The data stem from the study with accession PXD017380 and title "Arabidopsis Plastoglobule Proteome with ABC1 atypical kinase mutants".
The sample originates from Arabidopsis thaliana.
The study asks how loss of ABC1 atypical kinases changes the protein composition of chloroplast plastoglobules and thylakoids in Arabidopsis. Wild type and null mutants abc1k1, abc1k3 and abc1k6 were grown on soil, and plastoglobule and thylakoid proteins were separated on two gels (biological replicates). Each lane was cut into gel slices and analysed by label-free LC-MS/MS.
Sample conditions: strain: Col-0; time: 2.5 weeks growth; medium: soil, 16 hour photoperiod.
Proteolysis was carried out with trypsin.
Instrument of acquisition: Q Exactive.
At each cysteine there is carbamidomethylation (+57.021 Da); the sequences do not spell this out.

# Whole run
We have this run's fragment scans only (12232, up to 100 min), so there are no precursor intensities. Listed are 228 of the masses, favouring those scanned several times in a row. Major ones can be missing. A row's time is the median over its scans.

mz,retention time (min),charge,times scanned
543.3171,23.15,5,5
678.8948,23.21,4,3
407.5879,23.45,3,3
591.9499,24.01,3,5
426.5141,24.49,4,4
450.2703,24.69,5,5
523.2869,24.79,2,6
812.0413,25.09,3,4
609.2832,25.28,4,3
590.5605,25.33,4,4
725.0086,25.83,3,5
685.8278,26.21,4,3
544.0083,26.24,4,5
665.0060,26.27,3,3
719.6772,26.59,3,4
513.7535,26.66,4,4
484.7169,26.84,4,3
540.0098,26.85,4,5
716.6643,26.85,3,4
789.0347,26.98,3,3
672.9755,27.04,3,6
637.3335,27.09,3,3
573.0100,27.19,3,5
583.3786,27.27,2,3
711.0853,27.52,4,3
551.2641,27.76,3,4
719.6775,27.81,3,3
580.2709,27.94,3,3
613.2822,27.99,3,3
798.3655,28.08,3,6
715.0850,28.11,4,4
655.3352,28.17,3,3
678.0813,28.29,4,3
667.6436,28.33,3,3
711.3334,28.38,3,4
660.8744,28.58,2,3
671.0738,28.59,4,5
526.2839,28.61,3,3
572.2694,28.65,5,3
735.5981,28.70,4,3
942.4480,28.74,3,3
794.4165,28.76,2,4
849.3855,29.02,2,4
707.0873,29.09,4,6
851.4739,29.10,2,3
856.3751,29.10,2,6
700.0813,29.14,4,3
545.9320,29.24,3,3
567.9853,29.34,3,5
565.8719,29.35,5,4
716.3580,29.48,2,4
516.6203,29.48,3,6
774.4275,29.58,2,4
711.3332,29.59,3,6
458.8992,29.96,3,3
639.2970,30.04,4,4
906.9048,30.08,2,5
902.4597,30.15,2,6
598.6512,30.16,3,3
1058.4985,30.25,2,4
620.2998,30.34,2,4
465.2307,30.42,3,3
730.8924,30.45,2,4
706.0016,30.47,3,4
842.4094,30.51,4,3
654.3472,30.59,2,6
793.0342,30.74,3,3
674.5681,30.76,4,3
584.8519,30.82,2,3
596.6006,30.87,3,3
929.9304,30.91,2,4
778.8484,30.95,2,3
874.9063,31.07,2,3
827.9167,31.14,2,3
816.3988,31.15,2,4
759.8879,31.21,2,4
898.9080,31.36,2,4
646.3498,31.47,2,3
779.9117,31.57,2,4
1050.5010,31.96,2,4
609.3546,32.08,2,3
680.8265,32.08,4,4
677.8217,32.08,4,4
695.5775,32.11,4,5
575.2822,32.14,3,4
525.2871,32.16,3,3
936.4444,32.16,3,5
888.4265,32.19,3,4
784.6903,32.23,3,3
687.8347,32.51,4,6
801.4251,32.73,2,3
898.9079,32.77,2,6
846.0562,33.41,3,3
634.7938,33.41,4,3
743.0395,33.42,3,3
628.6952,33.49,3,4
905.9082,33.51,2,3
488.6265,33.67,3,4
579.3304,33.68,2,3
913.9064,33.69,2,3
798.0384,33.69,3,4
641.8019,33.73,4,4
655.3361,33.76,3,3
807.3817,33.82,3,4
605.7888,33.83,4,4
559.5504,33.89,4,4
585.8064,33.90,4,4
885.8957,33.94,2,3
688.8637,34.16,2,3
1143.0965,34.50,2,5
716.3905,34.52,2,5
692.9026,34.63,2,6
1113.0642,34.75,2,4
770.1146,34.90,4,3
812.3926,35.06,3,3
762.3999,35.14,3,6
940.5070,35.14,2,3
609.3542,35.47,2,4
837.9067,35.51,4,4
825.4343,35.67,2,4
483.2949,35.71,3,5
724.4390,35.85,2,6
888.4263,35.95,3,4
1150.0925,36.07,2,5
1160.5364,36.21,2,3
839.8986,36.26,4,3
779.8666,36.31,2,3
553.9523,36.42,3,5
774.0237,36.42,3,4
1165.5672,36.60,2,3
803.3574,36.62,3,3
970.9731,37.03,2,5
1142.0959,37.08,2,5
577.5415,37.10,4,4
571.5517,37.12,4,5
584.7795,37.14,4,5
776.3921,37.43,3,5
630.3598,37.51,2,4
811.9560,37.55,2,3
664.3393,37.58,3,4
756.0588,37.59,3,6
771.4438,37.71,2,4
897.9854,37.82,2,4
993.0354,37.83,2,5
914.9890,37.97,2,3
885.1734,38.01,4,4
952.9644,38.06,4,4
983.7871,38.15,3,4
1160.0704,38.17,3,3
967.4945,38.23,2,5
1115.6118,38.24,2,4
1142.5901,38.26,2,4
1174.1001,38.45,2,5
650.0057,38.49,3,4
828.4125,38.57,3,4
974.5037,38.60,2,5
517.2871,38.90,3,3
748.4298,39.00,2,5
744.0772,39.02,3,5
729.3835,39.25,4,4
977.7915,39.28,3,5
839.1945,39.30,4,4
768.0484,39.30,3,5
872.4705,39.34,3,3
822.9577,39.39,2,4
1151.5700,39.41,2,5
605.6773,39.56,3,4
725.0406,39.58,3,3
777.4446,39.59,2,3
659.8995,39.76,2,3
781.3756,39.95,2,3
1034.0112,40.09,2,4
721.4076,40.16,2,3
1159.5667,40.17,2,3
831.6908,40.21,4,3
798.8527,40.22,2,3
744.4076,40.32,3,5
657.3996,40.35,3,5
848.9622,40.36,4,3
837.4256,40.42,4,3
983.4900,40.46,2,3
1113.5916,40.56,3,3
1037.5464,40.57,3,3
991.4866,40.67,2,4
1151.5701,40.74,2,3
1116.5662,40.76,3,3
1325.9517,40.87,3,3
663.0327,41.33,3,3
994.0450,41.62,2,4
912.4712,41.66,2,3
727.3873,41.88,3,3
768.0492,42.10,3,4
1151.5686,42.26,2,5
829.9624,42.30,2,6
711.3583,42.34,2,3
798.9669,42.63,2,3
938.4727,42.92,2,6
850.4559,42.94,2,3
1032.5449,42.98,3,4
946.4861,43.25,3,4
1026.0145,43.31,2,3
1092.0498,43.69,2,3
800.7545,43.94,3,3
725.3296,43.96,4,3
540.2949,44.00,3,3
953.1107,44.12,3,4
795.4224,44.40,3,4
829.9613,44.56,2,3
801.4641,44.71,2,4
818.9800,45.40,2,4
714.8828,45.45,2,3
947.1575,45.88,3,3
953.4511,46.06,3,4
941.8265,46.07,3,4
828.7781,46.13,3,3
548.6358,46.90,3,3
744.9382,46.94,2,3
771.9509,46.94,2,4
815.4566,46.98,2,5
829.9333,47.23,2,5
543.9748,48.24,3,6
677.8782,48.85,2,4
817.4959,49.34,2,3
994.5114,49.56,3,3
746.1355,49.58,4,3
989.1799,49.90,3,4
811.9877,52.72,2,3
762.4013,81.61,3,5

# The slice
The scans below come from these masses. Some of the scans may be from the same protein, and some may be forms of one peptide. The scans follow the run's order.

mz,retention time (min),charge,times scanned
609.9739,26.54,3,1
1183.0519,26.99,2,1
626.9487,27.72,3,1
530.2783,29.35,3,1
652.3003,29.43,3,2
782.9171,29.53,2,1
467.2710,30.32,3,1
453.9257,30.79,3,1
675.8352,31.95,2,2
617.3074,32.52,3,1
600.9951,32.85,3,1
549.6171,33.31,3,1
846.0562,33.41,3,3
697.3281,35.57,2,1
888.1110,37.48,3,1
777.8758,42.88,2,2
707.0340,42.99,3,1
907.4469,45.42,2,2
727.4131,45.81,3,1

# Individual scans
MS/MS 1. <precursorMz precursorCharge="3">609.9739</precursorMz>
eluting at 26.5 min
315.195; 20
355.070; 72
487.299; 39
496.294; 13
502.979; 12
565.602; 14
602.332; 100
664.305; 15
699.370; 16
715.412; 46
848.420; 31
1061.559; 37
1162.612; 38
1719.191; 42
Potential peptides:
  QAMTPHTSGTTIDAQLR (90%)
Protein: Formate dehydrogenase, chloroplastic/mitochondrial (FDH1, Q9S7E4)
Identified fragments:
315.195; 20 "?"
355.070; 72 "?"
487.299; 39 "y4"
496.294; 13 "?"
502.979; 12 "?"
565.602; 14 "?"
602.332; 100 "y5"
664.305; 15 "?"
699.370; 16 "?"
715.412; 46 "y6"
848.420; 31 "?"
1061.559; 37 "y10"
1162.612; 38 "y11"
1719.191; 42 "?"

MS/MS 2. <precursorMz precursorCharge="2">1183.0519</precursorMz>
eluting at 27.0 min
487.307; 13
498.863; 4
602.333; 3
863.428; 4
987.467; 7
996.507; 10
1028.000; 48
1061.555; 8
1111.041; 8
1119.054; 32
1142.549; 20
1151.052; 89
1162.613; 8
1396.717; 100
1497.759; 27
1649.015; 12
Compared with scan 1, the neutral mass is about 537.19 Da heavier. Recurring here: scan 1's y4, y5, y10 and y11.
Potential peptides:
  YM[+15.9949]PNQAM[+15.9949]TPHTSGTTIDAQLR (90%)
Protein: Formate dehydrogenase, chloroplastic/mitochondrial (FDH1, Q9S7E4)
Identified fragments:
487.307; 13 "y4"
498.863; 4 "?"
602.333; 3 "y5"
863.428; 4 "?"
987.467; 7 "?"
996.507; 10 "?"
1028.000; 48 "y19 2+"
1061.555; 8 "y10"
1111.041; 8 "?"
1119.054; 32 "?"
1142.549; 20 "?"
1151.052; 89 "parent-CH4SO 2+"
1162.613; 8 "y11"
1396.717; 100 "y13"
1497.759; 27 "y14"
1649.015; 12 "?"

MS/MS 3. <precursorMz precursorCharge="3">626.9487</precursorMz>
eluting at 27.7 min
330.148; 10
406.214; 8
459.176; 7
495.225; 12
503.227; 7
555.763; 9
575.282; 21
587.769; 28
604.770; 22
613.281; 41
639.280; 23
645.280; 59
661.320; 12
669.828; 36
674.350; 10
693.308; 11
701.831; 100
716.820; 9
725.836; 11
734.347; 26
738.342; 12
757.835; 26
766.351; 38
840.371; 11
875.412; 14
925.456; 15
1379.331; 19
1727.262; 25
Potential peptides:
  EAFELDNANHVM[+15.9949]ESTR (99%)
Protein: 2-oxoadipate dioxygenase/decarboxylase (AT9943_LOCUS2270, A0A7G2DTF4)
Identified fragments:
330.148; 10 "b3-H2O"
406.214; 8 "?"
459.176; 7 "?"
495.225; 12 "y8 2+"
503.227; 7 "?"
555.763; 9 "?"
575.282; 21 "y5-CH4SO"
587.769; 28 "y10 2+"
604.770; 22 "?"
613.281; 41 "y11-CH4SO 2+"
639.280; 23 "y5"
645.280; 59 "y11 2+"
661.320; 12 "?"
669.828; 36 "y12-CH4SO 2+"
674.350; 10 "y6-CH4SO"
693.308; 11 "y12-NH3 2+"
701.831; 100 "y12 2+"
716.820; 9 "?"
725.836; 11 "?"
734.347; 26 "y13-CH4SO 2+"
738.342; 12 "y6"
757.835; 26 "y13-NH3 2+"
766.351; 38 "y13 2+"
840.371; 11 "?"
875.412; 14 "y7"
925.456; 15 "y8-CH4SO"
1379.331; 19 "?"
1727.262; 25 "?"

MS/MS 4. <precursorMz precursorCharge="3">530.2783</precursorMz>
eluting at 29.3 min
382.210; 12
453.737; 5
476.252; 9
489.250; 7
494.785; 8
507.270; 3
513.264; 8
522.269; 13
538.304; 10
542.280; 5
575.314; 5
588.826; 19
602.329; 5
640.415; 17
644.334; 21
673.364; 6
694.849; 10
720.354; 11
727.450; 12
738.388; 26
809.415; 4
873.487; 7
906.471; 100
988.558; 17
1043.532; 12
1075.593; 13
Potential peptides:
  ISTPFHPAYVTAER (99%)
Protein: Formate dehydrogenase, chloroplastic/mitochondrial (FDH1, Q9S7E4)
Identified fragments:
382.210; 12 "?"
453.737; 5 "y8 2+"
476.252; 9 "y4"
489.250; 7 "?"
494.785; 8 "?"
507.270; 3 "?"
513.264; 8 "y9-H2O 2+"
522.269; 13 "y9 2+"
538.304; 10 "?"
542.280; 5 "?"
575.314; 5 "y5"
588.826; 19 "?"
602.329; 5 "?"
640.415; 17 "?"
644.334; 21 "y11 2+"
673.364; 6 "?"
694.849; 10 "y12 2+"
720.354; 11 "y6-H2O"
727.450; 12 "?"
738.388; 26 "y6"
809.415; 4 "y7"
873.487; 7 "?"
906.471; 100 "y8"
988.558; 17 "?"
1043.532; 12 "y9"
1075.593; 13 "?"

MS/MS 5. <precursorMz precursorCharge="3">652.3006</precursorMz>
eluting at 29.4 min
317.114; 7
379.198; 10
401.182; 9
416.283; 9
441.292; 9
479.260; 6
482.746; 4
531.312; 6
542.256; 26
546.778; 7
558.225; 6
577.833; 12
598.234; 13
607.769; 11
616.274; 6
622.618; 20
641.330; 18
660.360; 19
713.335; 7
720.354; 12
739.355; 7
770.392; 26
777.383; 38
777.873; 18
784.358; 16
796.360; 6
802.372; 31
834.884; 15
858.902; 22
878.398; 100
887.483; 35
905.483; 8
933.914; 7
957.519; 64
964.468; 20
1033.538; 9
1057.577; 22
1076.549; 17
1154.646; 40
Potential peptides:
  AQSDNMTDKWHVYMTK (99%)
Protein: Aspartate aminotransferase, chloroplastic (ASP5, P46248)
Identified fragments:
317.114; 7 "?"
379.198; 10 "y3"
401.182; 9 "?"
416.283; 9 "?"
441.292; 9 "?"
479.260; 6 "?"
482.746; 4 "y7 2+"
531.312; 6 "?"
542.256; 26 "y4"
546.778; 7 "y8 2+"
558.225; 6 "?"
577.833; 12 "?"
598.234; 13 "?"
607.769; 11 "?"
616.274; 6 "?"
622.618; 20 "?"
641.330; 18 "y5"
660.360; 19 "?"
713.335; 7 "?"
720.354; 12 "y11 2+"
739.355; 7 "?"
770.392; 26 "?"
777.383; 38 "?"
777.873; 18 "?"
784.358; 16 "?"
796.360; 6 "?"
802.372; 31 "?"
834.884; 15 "y13 2+"
858.902; 22 "?"
878.398; 100 "y14 2+"
887.483; 35 "?"
905.483; 8 "?"
933.914; 7 "y15-NH3 2+"
957.519; 64 "?"
964.468; 20 "y7"
1033.538; 9 "?"
1057.577; 22 "?"
1076.549; 17 "?"
1154.646; 40 "?"

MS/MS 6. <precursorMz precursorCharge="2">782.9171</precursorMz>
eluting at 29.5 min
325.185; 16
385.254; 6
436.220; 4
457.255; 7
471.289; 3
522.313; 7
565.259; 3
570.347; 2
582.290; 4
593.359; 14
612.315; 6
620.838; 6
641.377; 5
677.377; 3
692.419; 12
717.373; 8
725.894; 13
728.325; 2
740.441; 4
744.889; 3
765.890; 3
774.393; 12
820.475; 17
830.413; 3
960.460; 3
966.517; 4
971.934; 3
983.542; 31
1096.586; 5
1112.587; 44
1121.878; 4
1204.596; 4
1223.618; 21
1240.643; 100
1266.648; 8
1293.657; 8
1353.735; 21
Potential peptides:
  NPIQEYQVAHIPR (99%)
Protein: Thiosulfate/3-mercaptopyruvate sulfurtransferase 1, mitochondrial (STR1, O64530)
Identified fragments:
325.185; 16 "b3"
385.254; 6 "y3"
436.220; 4 "b4-NH3"
457.255; 7 "?"
471.289; 3 "?"
522.313; 7 "y4"
565.259; 3 "b5-NH3"
570.347; 2 "?"
582.290; 4 "b5"
593.359; 14 "y5"
612.315; 6 "y10-NH3 2+"
620.838; 6 "?"
641.377; 5 "?"
677.377; 3 "y11 2+"
692.419; 12 "y6"
717.373; 8 "y12-NH3 2+"
725.894; 13 "y12 2+"
728.325; 2 "b6-NH3"
740.441; 4 "?"
744.889; 3 "?"
765.890; 3 "?"
774.393; 12 "parent-NH3 2+"
820.475; 17 "y7"
830.413; 3 "?"
960.460; 3 "?"
966.517; 4 "y8-NH3"
971.934; 3 "?"
983.542; 31 "y8"
1096.586; 5 "?"
1112.587; 44 "y9"
1121.878; 4 "?"
1204.596; 4 "?"
1223.618; 21 "y10-NH3"
1240.643; 100 "y10"
1266.648; 8 "?"
1293.657; 8 "b11"
1353.735; 21 "y11"

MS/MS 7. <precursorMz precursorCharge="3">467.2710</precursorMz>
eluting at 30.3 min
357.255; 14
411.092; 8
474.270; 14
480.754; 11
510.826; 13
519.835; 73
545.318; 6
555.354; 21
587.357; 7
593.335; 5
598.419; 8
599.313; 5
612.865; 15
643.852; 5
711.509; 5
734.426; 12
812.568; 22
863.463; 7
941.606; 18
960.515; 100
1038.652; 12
Potential peptides:
  ITPKPEFIEGIR (99%)
Protein: Glutamate-1-semialdehyde 2,1-aminomutase 2, chloroplastic (GSA2, Q42522)
Identified fragments:
357.255; 14 "?"
411.092; 8 "?"
474.270; 14 "y4"
480.754; 11 "y8 2+"
510.826; 13 "?"
519.835; 73 "?"
545.318; 6 "?"
555.354; 21 "?"
587.357; 7 "y5"
593.335; 5 "y10 2+"
598.419; 8 "?"
599.313; 5 "?"
612.865; 15 "?"
643.852; 5 "y11 2+"
711.509; 5 "?"
734.426; 12 "y6"
812.568; 22 "?"
863.463; 7 "y7"
941.606; 18 "?"
960.515; 100 "y8"
1038.652; 12 "?"

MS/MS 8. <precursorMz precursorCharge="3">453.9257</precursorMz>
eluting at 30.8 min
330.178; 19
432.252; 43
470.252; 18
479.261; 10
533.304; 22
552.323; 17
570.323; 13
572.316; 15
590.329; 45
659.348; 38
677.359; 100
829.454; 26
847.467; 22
Potential peptides:
  VATIQGLSGTGSLR (90%)
Protein: Aspartate aminotransferase, chloroplastic (ASP5, P46248)
Identified fragments:
330.178; 19 "y7-H2O 2+"
432.252; 43 "y4"
470.252; 18 "?"
479.261; 10 "y10-H2O 2+"
533.304; 22 "y5"
552.323; 17 "b6-H2O"
570.323; 13 "b6"
572.316; 15 "y6-H2O"
590.329; 45 "y6"
659.348; 38 "y7-H2O"
677.359; 100 "y7"
829.454; 26 "y9-H2O"
847.467; 22 "y9"

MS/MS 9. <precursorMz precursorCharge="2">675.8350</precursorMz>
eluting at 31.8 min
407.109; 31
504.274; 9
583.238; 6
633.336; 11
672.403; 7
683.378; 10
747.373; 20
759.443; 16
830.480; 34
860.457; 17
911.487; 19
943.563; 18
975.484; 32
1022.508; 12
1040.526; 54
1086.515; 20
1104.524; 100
Potential peptides:
  FVEDLNEM[+15.9949]LPK (99%)
Protein: Formate dehydrogenase, chloroplastic/mitochondrial (FDH1, Q9S7E4)
Identified fragments:
407.109; 31 "?"
504.274; 9 "?"
583.238; 6 "?"
633.336; 11 "?"
672.403; 7 "?"
683.378; 10 "y6-CH4SO"
747.373; 20 "y6"
759.443; 16 "?"
830.480; 34 "?"
860.457; 17 "y7"
911.487; 19 "y8-CH4SO"
943.563; 18 "?"
975.484; 32 "y8"
1022.508; 12 "?"
1040.526; 54 "y9-CH4SO"
1086.515; 20 "y9-H2O"
1104.524; 100 "y9"

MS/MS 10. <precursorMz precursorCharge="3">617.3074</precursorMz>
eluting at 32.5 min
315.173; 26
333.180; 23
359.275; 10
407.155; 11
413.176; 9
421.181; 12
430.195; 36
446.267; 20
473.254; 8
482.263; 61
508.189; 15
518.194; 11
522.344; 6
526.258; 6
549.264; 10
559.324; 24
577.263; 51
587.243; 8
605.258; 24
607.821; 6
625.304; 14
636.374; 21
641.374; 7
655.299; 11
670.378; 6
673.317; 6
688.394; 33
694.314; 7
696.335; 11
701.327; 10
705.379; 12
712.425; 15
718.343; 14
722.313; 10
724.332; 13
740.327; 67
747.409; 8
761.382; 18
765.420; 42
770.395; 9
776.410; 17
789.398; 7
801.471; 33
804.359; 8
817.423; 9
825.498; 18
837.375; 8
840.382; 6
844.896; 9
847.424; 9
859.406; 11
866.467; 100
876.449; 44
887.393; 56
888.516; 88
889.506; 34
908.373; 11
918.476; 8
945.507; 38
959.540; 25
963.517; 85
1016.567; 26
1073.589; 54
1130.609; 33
Potential peptides:
  YFKGEDFPTENYIVK (99%)
Protein: Formate dehydrogenase, chloroplastic/mitochondrial (FDH1, Q9S7E4)
Identified fragments:
315.173; 26 "?"
333.180; 23 "?"
359.275; 10 "?"
407.155; 11 "int. ENY"
413.176; 9 "?"
421.181; 12 "?"
430.195; 36 "int. KGED"
446.267; 20 "?"
473.254; 8 "y8-H2O 2+"
482.263; 61 "y8 2+"
508.189; 15 "?"
518.194; 11 "?"
522.344; 6 "?"
526.258; 6 "?"
549.264; 10 "?"
559.324; 24 "?"
577.263; 51 "?"
587.243; 8 "?"
605.258; 24 "int. PTENY"
607.821; 6 "?"
625.304; 14 "b5"
636.374; 21 "y5"
641.374; 7 "?"
655.299; 11 "?"
670.378; 6 "?"
673.317; 6 "?"
688.394; 33 "?"
694.314; 7 "?"
696.335; 11 "?"
701.327; 10 "?"
705.379; 12 "?"
712.425; 15 "?"
718.343; 14 "int. PTENYI"
722.313; 10 "b6-H2O"
724.332; 13 "?"
740.327; 67 "b6"
747.409; 8 "y6-H2O"
761.382; 18 "y13-H2O 2+"
765.420; 42 "y6"
770.395; 9 "y13 2+"
776.410; 17 "?"
789.398; 7 "?"
801.471; 33 "?"
804.359; 8 "?"
817.423; 9 "?"
825.498; 18 "?"
837.375; 8 "?"
840.382; 6 "?"
844.896; 9 "?"
847.424; 9 "?"
859.406; 11 "a7"
866.467; 100 "y7"
876.449; 44 "?"
887.393; 56 "b7"
888.516; 88 "?"
889.506; 34 "?"
908.373; 11 "?"
918.476; 8 "?"
945.507; 38 "y8-H2O"
959.540; 25 "?"
963.517; 85 "y8"
1016.567; 26 "?"
1073.589; 54 "?"
1130.609; 33 "?"

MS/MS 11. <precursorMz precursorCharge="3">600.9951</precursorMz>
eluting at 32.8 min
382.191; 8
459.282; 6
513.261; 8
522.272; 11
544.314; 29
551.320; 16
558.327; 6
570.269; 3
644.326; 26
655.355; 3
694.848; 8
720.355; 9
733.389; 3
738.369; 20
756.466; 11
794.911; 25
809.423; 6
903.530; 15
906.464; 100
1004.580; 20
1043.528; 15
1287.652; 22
Compared with scan 4, the neutral mass is about 212.15 Da heavier. Shared peaks include scan 4's y7, y8, y9, y9 2+, y11 2+ and y12 2+.
Potential peptides:
  VLISTPFHPAYVTAER (90%)
Protein: Formate dehydrogenase, chloroplastic/mitochondrial (FDH1, Q9S7E4)
Identified fragments:
382.191; 8 "?"
459.282; 6 "?"
513.261; 8 "y9-H2O 2+"
522.272; 11 "y9 2+"
544.314; 29 "?"
551.320; 16 "?"
558.327; 6 "?"
570.269; 3 "?"
644.326; 26 "y11 2+"
655.355; 3 "?"
694.848; 8 "y12 2+"
720.355; 9 "y6-H2O"
733.389; 3 "?"
738.369; 20 "y6"
756.466; 11 "?"
794.911; 25 "y14 2+"
809.423; 6 "y7"
903.530; 15 "?"
906.464; 100 "y8"
1004.580; 20 "?"
1043.528; 15 "y9"
1287.652; 22 "y11"

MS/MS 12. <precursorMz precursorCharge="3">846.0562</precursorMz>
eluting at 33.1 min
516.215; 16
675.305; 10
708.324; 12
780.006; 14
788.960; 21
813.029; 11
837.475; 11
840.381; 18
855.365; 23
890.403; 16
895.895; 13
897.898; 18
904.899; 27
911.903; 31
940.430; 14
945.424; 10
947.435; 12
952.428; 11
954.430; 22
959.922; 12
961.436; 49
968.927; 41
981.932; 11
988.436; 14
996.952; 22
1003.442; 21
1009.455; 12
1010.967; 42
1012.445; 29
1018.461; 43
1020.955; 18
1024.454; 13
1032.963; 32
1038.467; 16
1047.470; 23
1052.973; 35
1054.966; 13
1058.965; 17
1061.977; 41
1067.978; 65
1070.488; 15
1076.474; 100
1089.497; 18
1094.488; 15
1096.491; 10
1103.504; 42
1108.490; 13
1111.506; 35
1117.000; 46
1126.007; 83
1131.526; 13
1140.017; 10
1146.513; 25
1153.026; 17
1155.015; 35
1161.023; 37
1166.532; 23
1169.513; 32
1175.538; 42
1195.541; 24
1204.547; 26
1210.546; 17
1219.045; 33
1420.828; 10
Potential peptides:
  SKDIYGSTAKLCEFCAHEYEK (20%)
  REAFELDNANHVM[+15.9949]ESTRFTTK and an aluminium ion in place of three protons (+23.958 Da), position not fixed by the fragments (10%)
Identified fragments for the leading candidate:
516.215; 16 "?"
675.305; 10 "?"
708.324; 12 "?"
780.006; 14 "?"
788.960; 21 "?"
813.029; 11 "?"
837.475; 11 "?"
840.381; 18 "parent-NH3 3+"
855.365; 23 "?"
890.403; 16 "?"
895.895; 13 "?"
897.898; 18 "?"
904.899; 27 "?"
911.903; 31 "?"
940.430; 14 "?"
945.424; 10 "?"
947.435; 12 "?"
952.428; 11 "?"
954.430; 22 "?"
959.922; 12 "?"
961.436; 49 "?"
968.927; 41 "?"
981.932; 11 "?"
988.436; 14 "?"
996.952; 22 "?"
1003.442; 21 "?"
1009.455; 12 "?"
1010.967; 42 "?"
1012.445; 29 "?"
1018.461; 43 "?"
1020.955; 18 "?"
1024.454; 13 "?"
1032.963; 32 "?"
1038.467; 16 "?"
1047.470; 23 "?"
1052.973; 35 "?"
1054.966; 13 "?"
1058.965; 17 "?"
1061.977; 41 "?"
1067.978; 65 "?"
1070.488; 15 "?"
1076.474; 100 "?"
1089.497; 18 "?"
1094.488; 15 "y18-H2O 2+"
1096.491; 10 "?"
1103.504; 42 "y18 2+"
1108.490; 13 "?"
1111.506; 35 "?"
1117.000; 46 "?"
1126.007; 83 "?"
1131.526; 13 "?"
1140.017; 10 "?"
1146.513; 25 "?"
1153.026; 17 "?"
1155.015; 35 "?"
1161.023; 37 "y19 2+"
1166.532; 23 "?"
1169.513; 32 "?"
1175.538; 42 "?"
1195.541; 24 "b20 2+"
1204.547; 26 "?"
1210.546; 17 "?"
1219.045; 33 "?"
1420.828; 10 "?"

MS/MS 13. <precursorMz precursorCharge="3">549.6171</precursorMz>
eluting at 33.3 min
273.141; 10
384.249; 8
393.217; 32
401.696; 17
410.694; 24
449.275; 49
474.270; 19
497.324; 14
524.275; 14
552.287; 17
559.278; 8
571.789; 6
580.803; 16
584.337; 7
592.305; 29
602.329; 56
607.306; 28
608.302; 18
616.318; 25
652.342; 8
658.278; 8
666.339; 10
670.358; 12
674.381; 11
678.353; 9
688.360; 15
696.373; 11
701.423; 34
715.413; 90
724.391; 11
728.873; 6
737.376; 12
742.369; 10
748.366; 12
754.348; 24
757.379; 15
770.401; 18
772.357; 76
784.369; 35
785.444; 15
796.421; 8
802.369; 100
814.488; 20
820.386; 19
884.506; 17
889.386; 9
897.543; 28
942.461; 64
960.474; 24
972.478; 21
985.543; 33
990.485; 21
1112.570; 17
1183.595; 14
Potential peptides:
  AGSGVATLGLPDSPGVPK plus an aluminium ion in place of three protons (+23.958 Da), site not determined (40%)
Protein: Glutamate-1-semialdehyde 2,1-aminomutase 2, chloroplastic (GSA2, Q42522) (or a close relative), if the peptide is right
Identified fragments:
273.141; 10 "?"
384.249; 8 "?"
393.217; 32 "?"
401.696; 17 "?"
410.694; 24 "y8 2+"
449.275; 49 "?"
474.270; 19 "?"
497.324; 14 "?"
524.275; 14 "?"
552.287; 17 "y11 2+"
559.278; 8 "?"
571.789; 6 "?"
580.803; 16 "?"
584.337; 7 "y6"
592.305; 29 "?"
602.329; 56 "?"
607.306; 28 "?"
608.302; 18 "?"
616.318; 25 "?"
652.342; 8 "?"
658.278; 8 "?"
666.339; 10 "?"
670.358; 12 "?"
674.381; 11 "?"
678.353; 9 "?"
688.360; 15 "?"
696.373; 11 "b9-H2O"
701.423; 34 "?"
715.413; 90 "?"
724.391; 11 "?"
728.873; 6 "?"
737.376; 12 "?"
742.369; 10 "?"
748.366; 12 "?"
754.348; 24 "?"
757.379; 15 "?"
770.401; 18 "?"
772.357; 76 "?"
784.369; 35 "?"
785.444; 15 "?"
796.421; 8 "?"
802.369; 100 "y8-H2O"
814.488; 20 "?"
820.386; 19 "y8"
884.506; 17 "?"
889.386; 9 "?"
897.543; 28 "?"
942.461; 64 "?"
960.474; 24 "?"
972.478; 21 "y10-H2O"
985.543; 33 "?"
990.485; 21 "y10"
1112.570; 17 "?"
1183.595; 14 "?"

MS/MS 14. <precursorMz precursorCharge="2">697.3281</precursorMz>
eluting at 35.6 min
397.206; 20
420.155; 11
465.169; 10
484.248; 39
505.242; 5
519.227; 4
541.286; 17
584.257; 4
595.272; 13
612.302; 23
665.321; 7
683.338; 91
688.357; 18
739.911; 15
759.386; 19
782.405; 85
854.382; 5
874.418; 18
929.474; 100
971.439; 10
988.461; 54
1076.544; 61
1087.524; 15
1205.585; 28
Potential peptides:
  GMEFFVAQSYSK (99%)
Protein: Aspartate aminotransferase, chloroplastic (ASP5, P46248)
Identified fragments:
397.206; 20 "y3"
420.155; 11 "?"
465.169; 10 "?"
484.248; 39 "?"
505.242; 5 "?"
519.227; 4 "?"
541.286; 17 "?"
584.257; 4 "?"
595.272; 13 "y5-NH3"
612.302; 23 "y5"
665.321; 7 "y6-H2O"
683.338; 91 "y6"
688.357; 18 "?"
739.911; 15 "?"
759.386; 19 "?"
782.405; 85 "y7"
854.382; 5 "?"
874.418; 18 "?"
929.474; 100 "y8"
971.439; 10 "?"
988.461; 54 "?"
1076.544; 61 "y9"
1087.524; 15 "?"
1205.585; 28 "y10"

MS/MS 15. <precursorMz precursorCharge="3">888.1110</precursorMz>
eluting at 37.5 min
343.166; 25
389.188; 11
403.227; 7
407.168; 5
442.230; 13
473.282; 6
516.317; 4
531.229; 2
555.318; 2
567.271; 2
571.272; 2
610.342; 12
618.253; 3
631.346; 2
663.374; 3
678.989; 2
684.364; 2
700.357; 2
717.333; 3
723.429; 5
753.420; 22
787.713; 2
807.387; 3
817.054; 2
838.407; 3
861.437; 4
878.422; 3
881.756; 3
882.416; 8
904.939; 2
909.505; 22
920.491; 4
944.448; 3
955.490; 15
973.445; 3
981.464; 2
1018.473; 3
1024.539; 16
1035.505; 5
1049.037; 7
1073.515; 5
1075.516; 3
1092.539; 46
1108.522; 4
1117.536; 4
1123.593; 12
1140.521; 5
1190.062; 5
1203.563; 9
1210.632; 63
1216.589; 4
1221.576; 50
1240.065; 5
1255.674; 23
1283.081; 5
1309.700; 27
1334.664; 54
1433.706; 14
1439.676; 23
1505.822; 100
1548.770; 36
Potential peptides:
  AGYSTSSVSTSEPVVSVDWLHANLR (90%)
Protein: Thiosulfate/3-mercaptopyruvate sulfurtransferase 1, mitochondrial (STR1, O64530)
Identified fragments:
343.166; 25 "?"
389.188; 11 "?"
403.227; 7 "?"
407.168; 5 "?"
442.230; 13 "?"
473.282; 6 "y4"
516.317; 4 "?"
531.229; 2 "?"
555.318; 2 "?"
567.271; 2 "?"
571.272; 2 "?"
610.342; 12 "y5"
618.253; 3 "?"
631.346; 2 "?"
663.374; 3 "?"
678.989; 2 "?"
684.364; 2 "?"
700.357; 2 "?"
717.333; 3 "?"
723.429; 5 "y6"
753.420; 22 "y13 2+"
787.713; 2 "?"
807.387; 3 "?"
817.054; 2 "?"
838.407; 3 "?"
861.437; 4 "?"
878.422; 3 "?"
881.756; 3 "?"
882.416; 8 "?"
904.939; 2 "?"
909.505; 22 "y7"
920.491; 4 "?"
944.448; 3 "?"
955.490; 15 "y17 2+"
973.445; 3 "?"
981.464; 2 "?"
1018.473; 3 "?"
1024.539; 16 "y8"
1035.505; 5 "?"
1049.037; 7 "?"
1073.515; 5 "?"
1075.516; 3 "?"
1092.539; 46 "?"
1108.522; 4 "?"
1117.536; 4 "?"
1123.593; 12 "y9"
1140.521; 5 "?"
1190.062; 5 "?"
1203.563; 9 "?"
1210.632; 63 "y10"
1216.589; 4 "?"
1221.576; 50 "?"
1240.065; 5 "?"
1255.674; 23 "?"
1283.081; 5 "?"
1309.700; 27 "y11"
1334.664; 54 "?"
1433.706; 14 "?"
1439.676; 23 "?"
1505.822; 100 "y13"
1548.770; 36 "?"

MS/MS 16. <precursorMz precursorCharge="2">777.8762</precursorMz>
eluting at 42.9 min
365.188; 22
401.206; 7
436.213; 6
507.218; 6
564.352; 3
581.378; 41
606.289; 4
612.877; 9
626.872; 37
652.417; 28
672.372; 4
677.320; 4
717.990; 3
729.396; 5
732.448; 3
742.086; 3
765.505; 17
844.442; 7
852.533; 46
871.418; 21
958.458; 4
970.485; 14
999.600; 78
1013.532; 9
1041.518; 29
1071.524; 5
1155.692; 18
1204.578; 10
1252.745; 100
Potential peptides:
  NHIPFFDVAYQGF (70%)
Protein: Aspartate aminotransferase, chloroplastic (ASP5, P46248), if the peptide is right
Identified fragments:
365.188; 22 "b3"
401.206; 7 "?"
436.213; 6 "b7 2+"
507.218; 6 "?"
564.352; 3 "?"
581.378; 41 "?"
606.289; 4 "?"
612.877; 9 "?"
626.872; 37 "?"
652.417; 28 "?"
672.372; 4 "?"
677.320; 4 "?"
717.990; 3 "?"
729.396; 5 "?"
732.448; 3 "?"
742.086; 3 "?"
765.505; 17 "?"
844.442; 7 "?"
852.533; 46 "?"
871.418; 21 "b7"
958.458; 4 "?"
970.485; 14 "b8"
999.600; 78 "?"
1013.532; 9 "a9"
1041.518; 29 "b9"
1071.524; 5 "?"
1155.692; 18 "?"
1204.578; 10 "b10"
1252.745; 100 "?"

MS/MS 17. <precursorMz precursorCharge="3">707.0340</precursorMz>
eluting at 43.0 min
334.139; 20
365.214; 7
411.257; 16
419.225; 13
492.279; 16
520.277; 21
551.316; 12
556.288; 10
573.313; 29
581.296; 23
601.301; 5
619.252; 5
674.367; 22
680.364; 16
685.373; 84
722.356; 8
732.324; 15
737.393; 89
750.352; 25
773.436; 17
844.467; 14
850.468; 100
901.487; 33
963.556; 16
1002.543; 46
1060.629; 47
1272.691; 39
Potential peptides:
  FEGITMAPPDPILGVSEAFK (90%)
Protein: Aspartate aminotransferase, chloroplastic (ASP5, P46248)
Identified fragments:
334.139; 20 "b3"
365.214; 7 "?"
411.257; 16 "?"
419.225; 13 "?"
492.279; 16 "?"
520.277; 21 "int. PPDPI"
551.316; 12 "?"
556.288; 10 "?"
573.313; 29 "?"
581.296; 23 "y5"
601.301; 5 "?"
619.252; 5 "?"
674.367; 22 "?"
680.364; 16 "y6"
685.373; 84 "y13 2+"
722.356; 8 "a7"
732.324; 15 "?"
737.393; 89 "y7"
750.352; 25 "b7"
773.436; 17 "?"
844.467; 14 "?"
850.468; 100 "y8"
901.487; 33 "?"
963.556; 16 "y9"
1002.543; 46 "?"
1060.629; 47 "?"
1272.691; 39 "y12"

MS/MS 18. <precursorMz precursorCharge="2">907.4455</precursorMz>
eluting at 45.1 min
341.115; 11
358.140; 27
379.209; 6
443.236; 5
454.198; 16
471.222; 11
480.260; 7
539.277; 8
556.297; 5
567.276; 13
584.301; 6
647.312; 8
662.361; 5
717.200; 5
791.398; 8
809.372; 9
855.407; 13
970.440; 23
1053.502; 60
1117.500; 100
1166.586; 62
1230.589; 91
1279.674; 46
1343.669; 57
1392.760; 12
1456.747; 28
Potential peptides:
  DNGALLIFDEVM[+15.9949]TGFR (99%)
Protein: Glutamate-1-semialdehyde 2,1-aminomutase 2, chloroplastic (GSA2, Q42522)
Identified fragments:
341.115; 11 "b4-NH3"
358.140; 27 "b4"
379.209; 6 "y3"
443.236; 5 "?"
454.198; 16 "b5-NH3"
471.222; 11 "b5"
480.260; 7 "y4"
539.277; 8 "?"
556.297; 5 "?"
567.276; 13 "b6-NH3"
584.301; 6 "b6"
647.312; 8 "?"
662.361; 5 "y6-CH4SO"
717.200; 5 "?"
791.398; 8 "?"
809.372; 9 "?"
855.407; 13 "y7"
970.440; 23 "y8"
1053.502; 60 "y9-CH4SO"
1117.500; 100 "y9"
1166.586; 62 "y10-CH4SO"
1230.589; 91 "y10"
1279.674; 46 "y11-CH4SO"
1343.669; 57 "y11"
1392.760; 12 "y12-CH4SO"
1456.747; 28 "y12"

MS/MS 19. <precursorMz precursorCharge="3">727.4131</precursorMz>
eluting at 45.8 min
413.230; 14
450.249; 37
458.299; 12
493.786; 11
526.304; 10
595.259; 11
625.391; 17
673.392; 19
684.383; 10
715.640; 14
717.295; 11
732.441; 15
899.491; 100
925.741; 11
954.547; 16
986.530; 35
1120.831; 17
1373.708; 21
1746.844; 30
Potential peptides:
  LVIAEVLVDELSPESQGIIR (60%)
Protein: 2-oxoadipate dioxygenase/decarboxylase (AT9943_LOCUS2270, A0A7G2DTF4), if the peptide is right
Identified fragments:
413.230; 14 "?"
450.249; 37 "y8 2+"
458.299; 12 "?"
493.786; 11 "?"
526.304; 10 "?"
595.259; 11 "?"
625.391; 17 "b6"
673.392; 19 "y6"
684.383; 10 "?"
715.640; 14 "?"
717.295; 11 "?"
732.441; 15 "?"
899.491; 100 "y8"
925.741; 11 "?"
954.547; 16 "?"
986.530; 35 "y9"
1120.831; 17 "?"
1373.708; 21 "?"
1746.844; 30 "?"

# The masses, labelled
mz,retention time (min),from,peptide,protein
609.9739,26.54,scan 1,QAMTPHTSGTTIDAQLR,FDH1
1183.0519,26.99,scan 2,YM[+15.9949]PNQAM[+15.9949]TPHTSGTTIDAQLR,FDH1
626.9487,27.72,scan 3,EAFELDNANHVM[+15.9949]ESTR,2-oxoadipate dioxygenase/decarboxylase (A0A7G2DTF4)
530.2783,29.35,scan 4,ISTPFHPAYVTAER,FDH1
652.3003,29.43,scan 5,AQSDNMTDKWHVYMTK,ASP5
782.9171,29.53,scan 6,NPIQEYQVAHIPR,STR1
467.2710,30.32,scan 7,ITPKPEFIEGIR,GSA2
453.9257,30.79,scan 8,VATIQGLSGTGSLR,ASP5
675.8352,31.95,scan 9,FVEDLNEM[+15.9949]LPK,FDH1
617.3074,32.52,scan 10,YFKGEDFPTENYIVK,FDH1
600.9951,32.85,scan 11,VLISTPFHPAYVTAER,FDH1
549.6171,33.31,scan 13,AGSGVATLGLPDSPGVPK with an aluminium ion in place of three protons (+23.958 Da); the site is not settled (only a guess),"GSA2 (or a close relative), if the peptide is right"
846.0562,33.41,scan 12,SKDIYGSTAKLCEFCAHEYEK (only a guess),-
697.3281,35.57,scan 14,GMEFFVAQSYSK,ASP5
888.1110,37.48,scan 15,AGYSTSSVSTSEPVVSVDWLHANLR,STR1
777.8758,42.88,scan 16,NHIPFFDVAYQGF (uncertain),"ASP5, if the peptide is right"
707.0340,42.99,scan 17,FEGITMAPPDPILGVSEAFK,ASP5
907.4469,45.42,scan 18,DNGALLIFDEVM[+15.9949]TGFR,GSA2
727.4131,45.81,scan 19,LVIAEVLVDELSPESQGIIR (uncertain),"2-oxoadipate dioxygenase/decarboxylase (A0A7G2DTF4), if the peptide is right"

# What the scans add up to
- Scans 1, 2, 4, 9, 10 and 11: 6 peptides of Formate dehydrogenase, chloroplastic/mitochondrial (FDH1, Q9S7E4). These scans cover residues 98-113, 243-253, 329-349 and 361-375 of its 384 residues.
- Scans 5, 8, 14 and 17: 4 peptides of Aspartate aminotransferase, chloroplastic (ASP5, P46248). These scans cover residues 53-72, 146-159, 287-298 and 409-424 of its 453 residues. Scan 16 may belong here too.
- Scans 6 and 15: 2 peptides of Thiosulfate/3-mercaptopyruvate sulfurtransferase 1, mitochondrial (STR1, O64530). These scans cover residues 67-91 and 110-122 of its 379 residues.
- Scans 7 and 18: 2 peptides of Glutamate-1-semialdehyde 2,1-aminomutase 2, chloroplastic (GSA2, Q42522). These scans cover residues 260-271 and 276-291 of its 472 residues. Scan 13 may belong here too.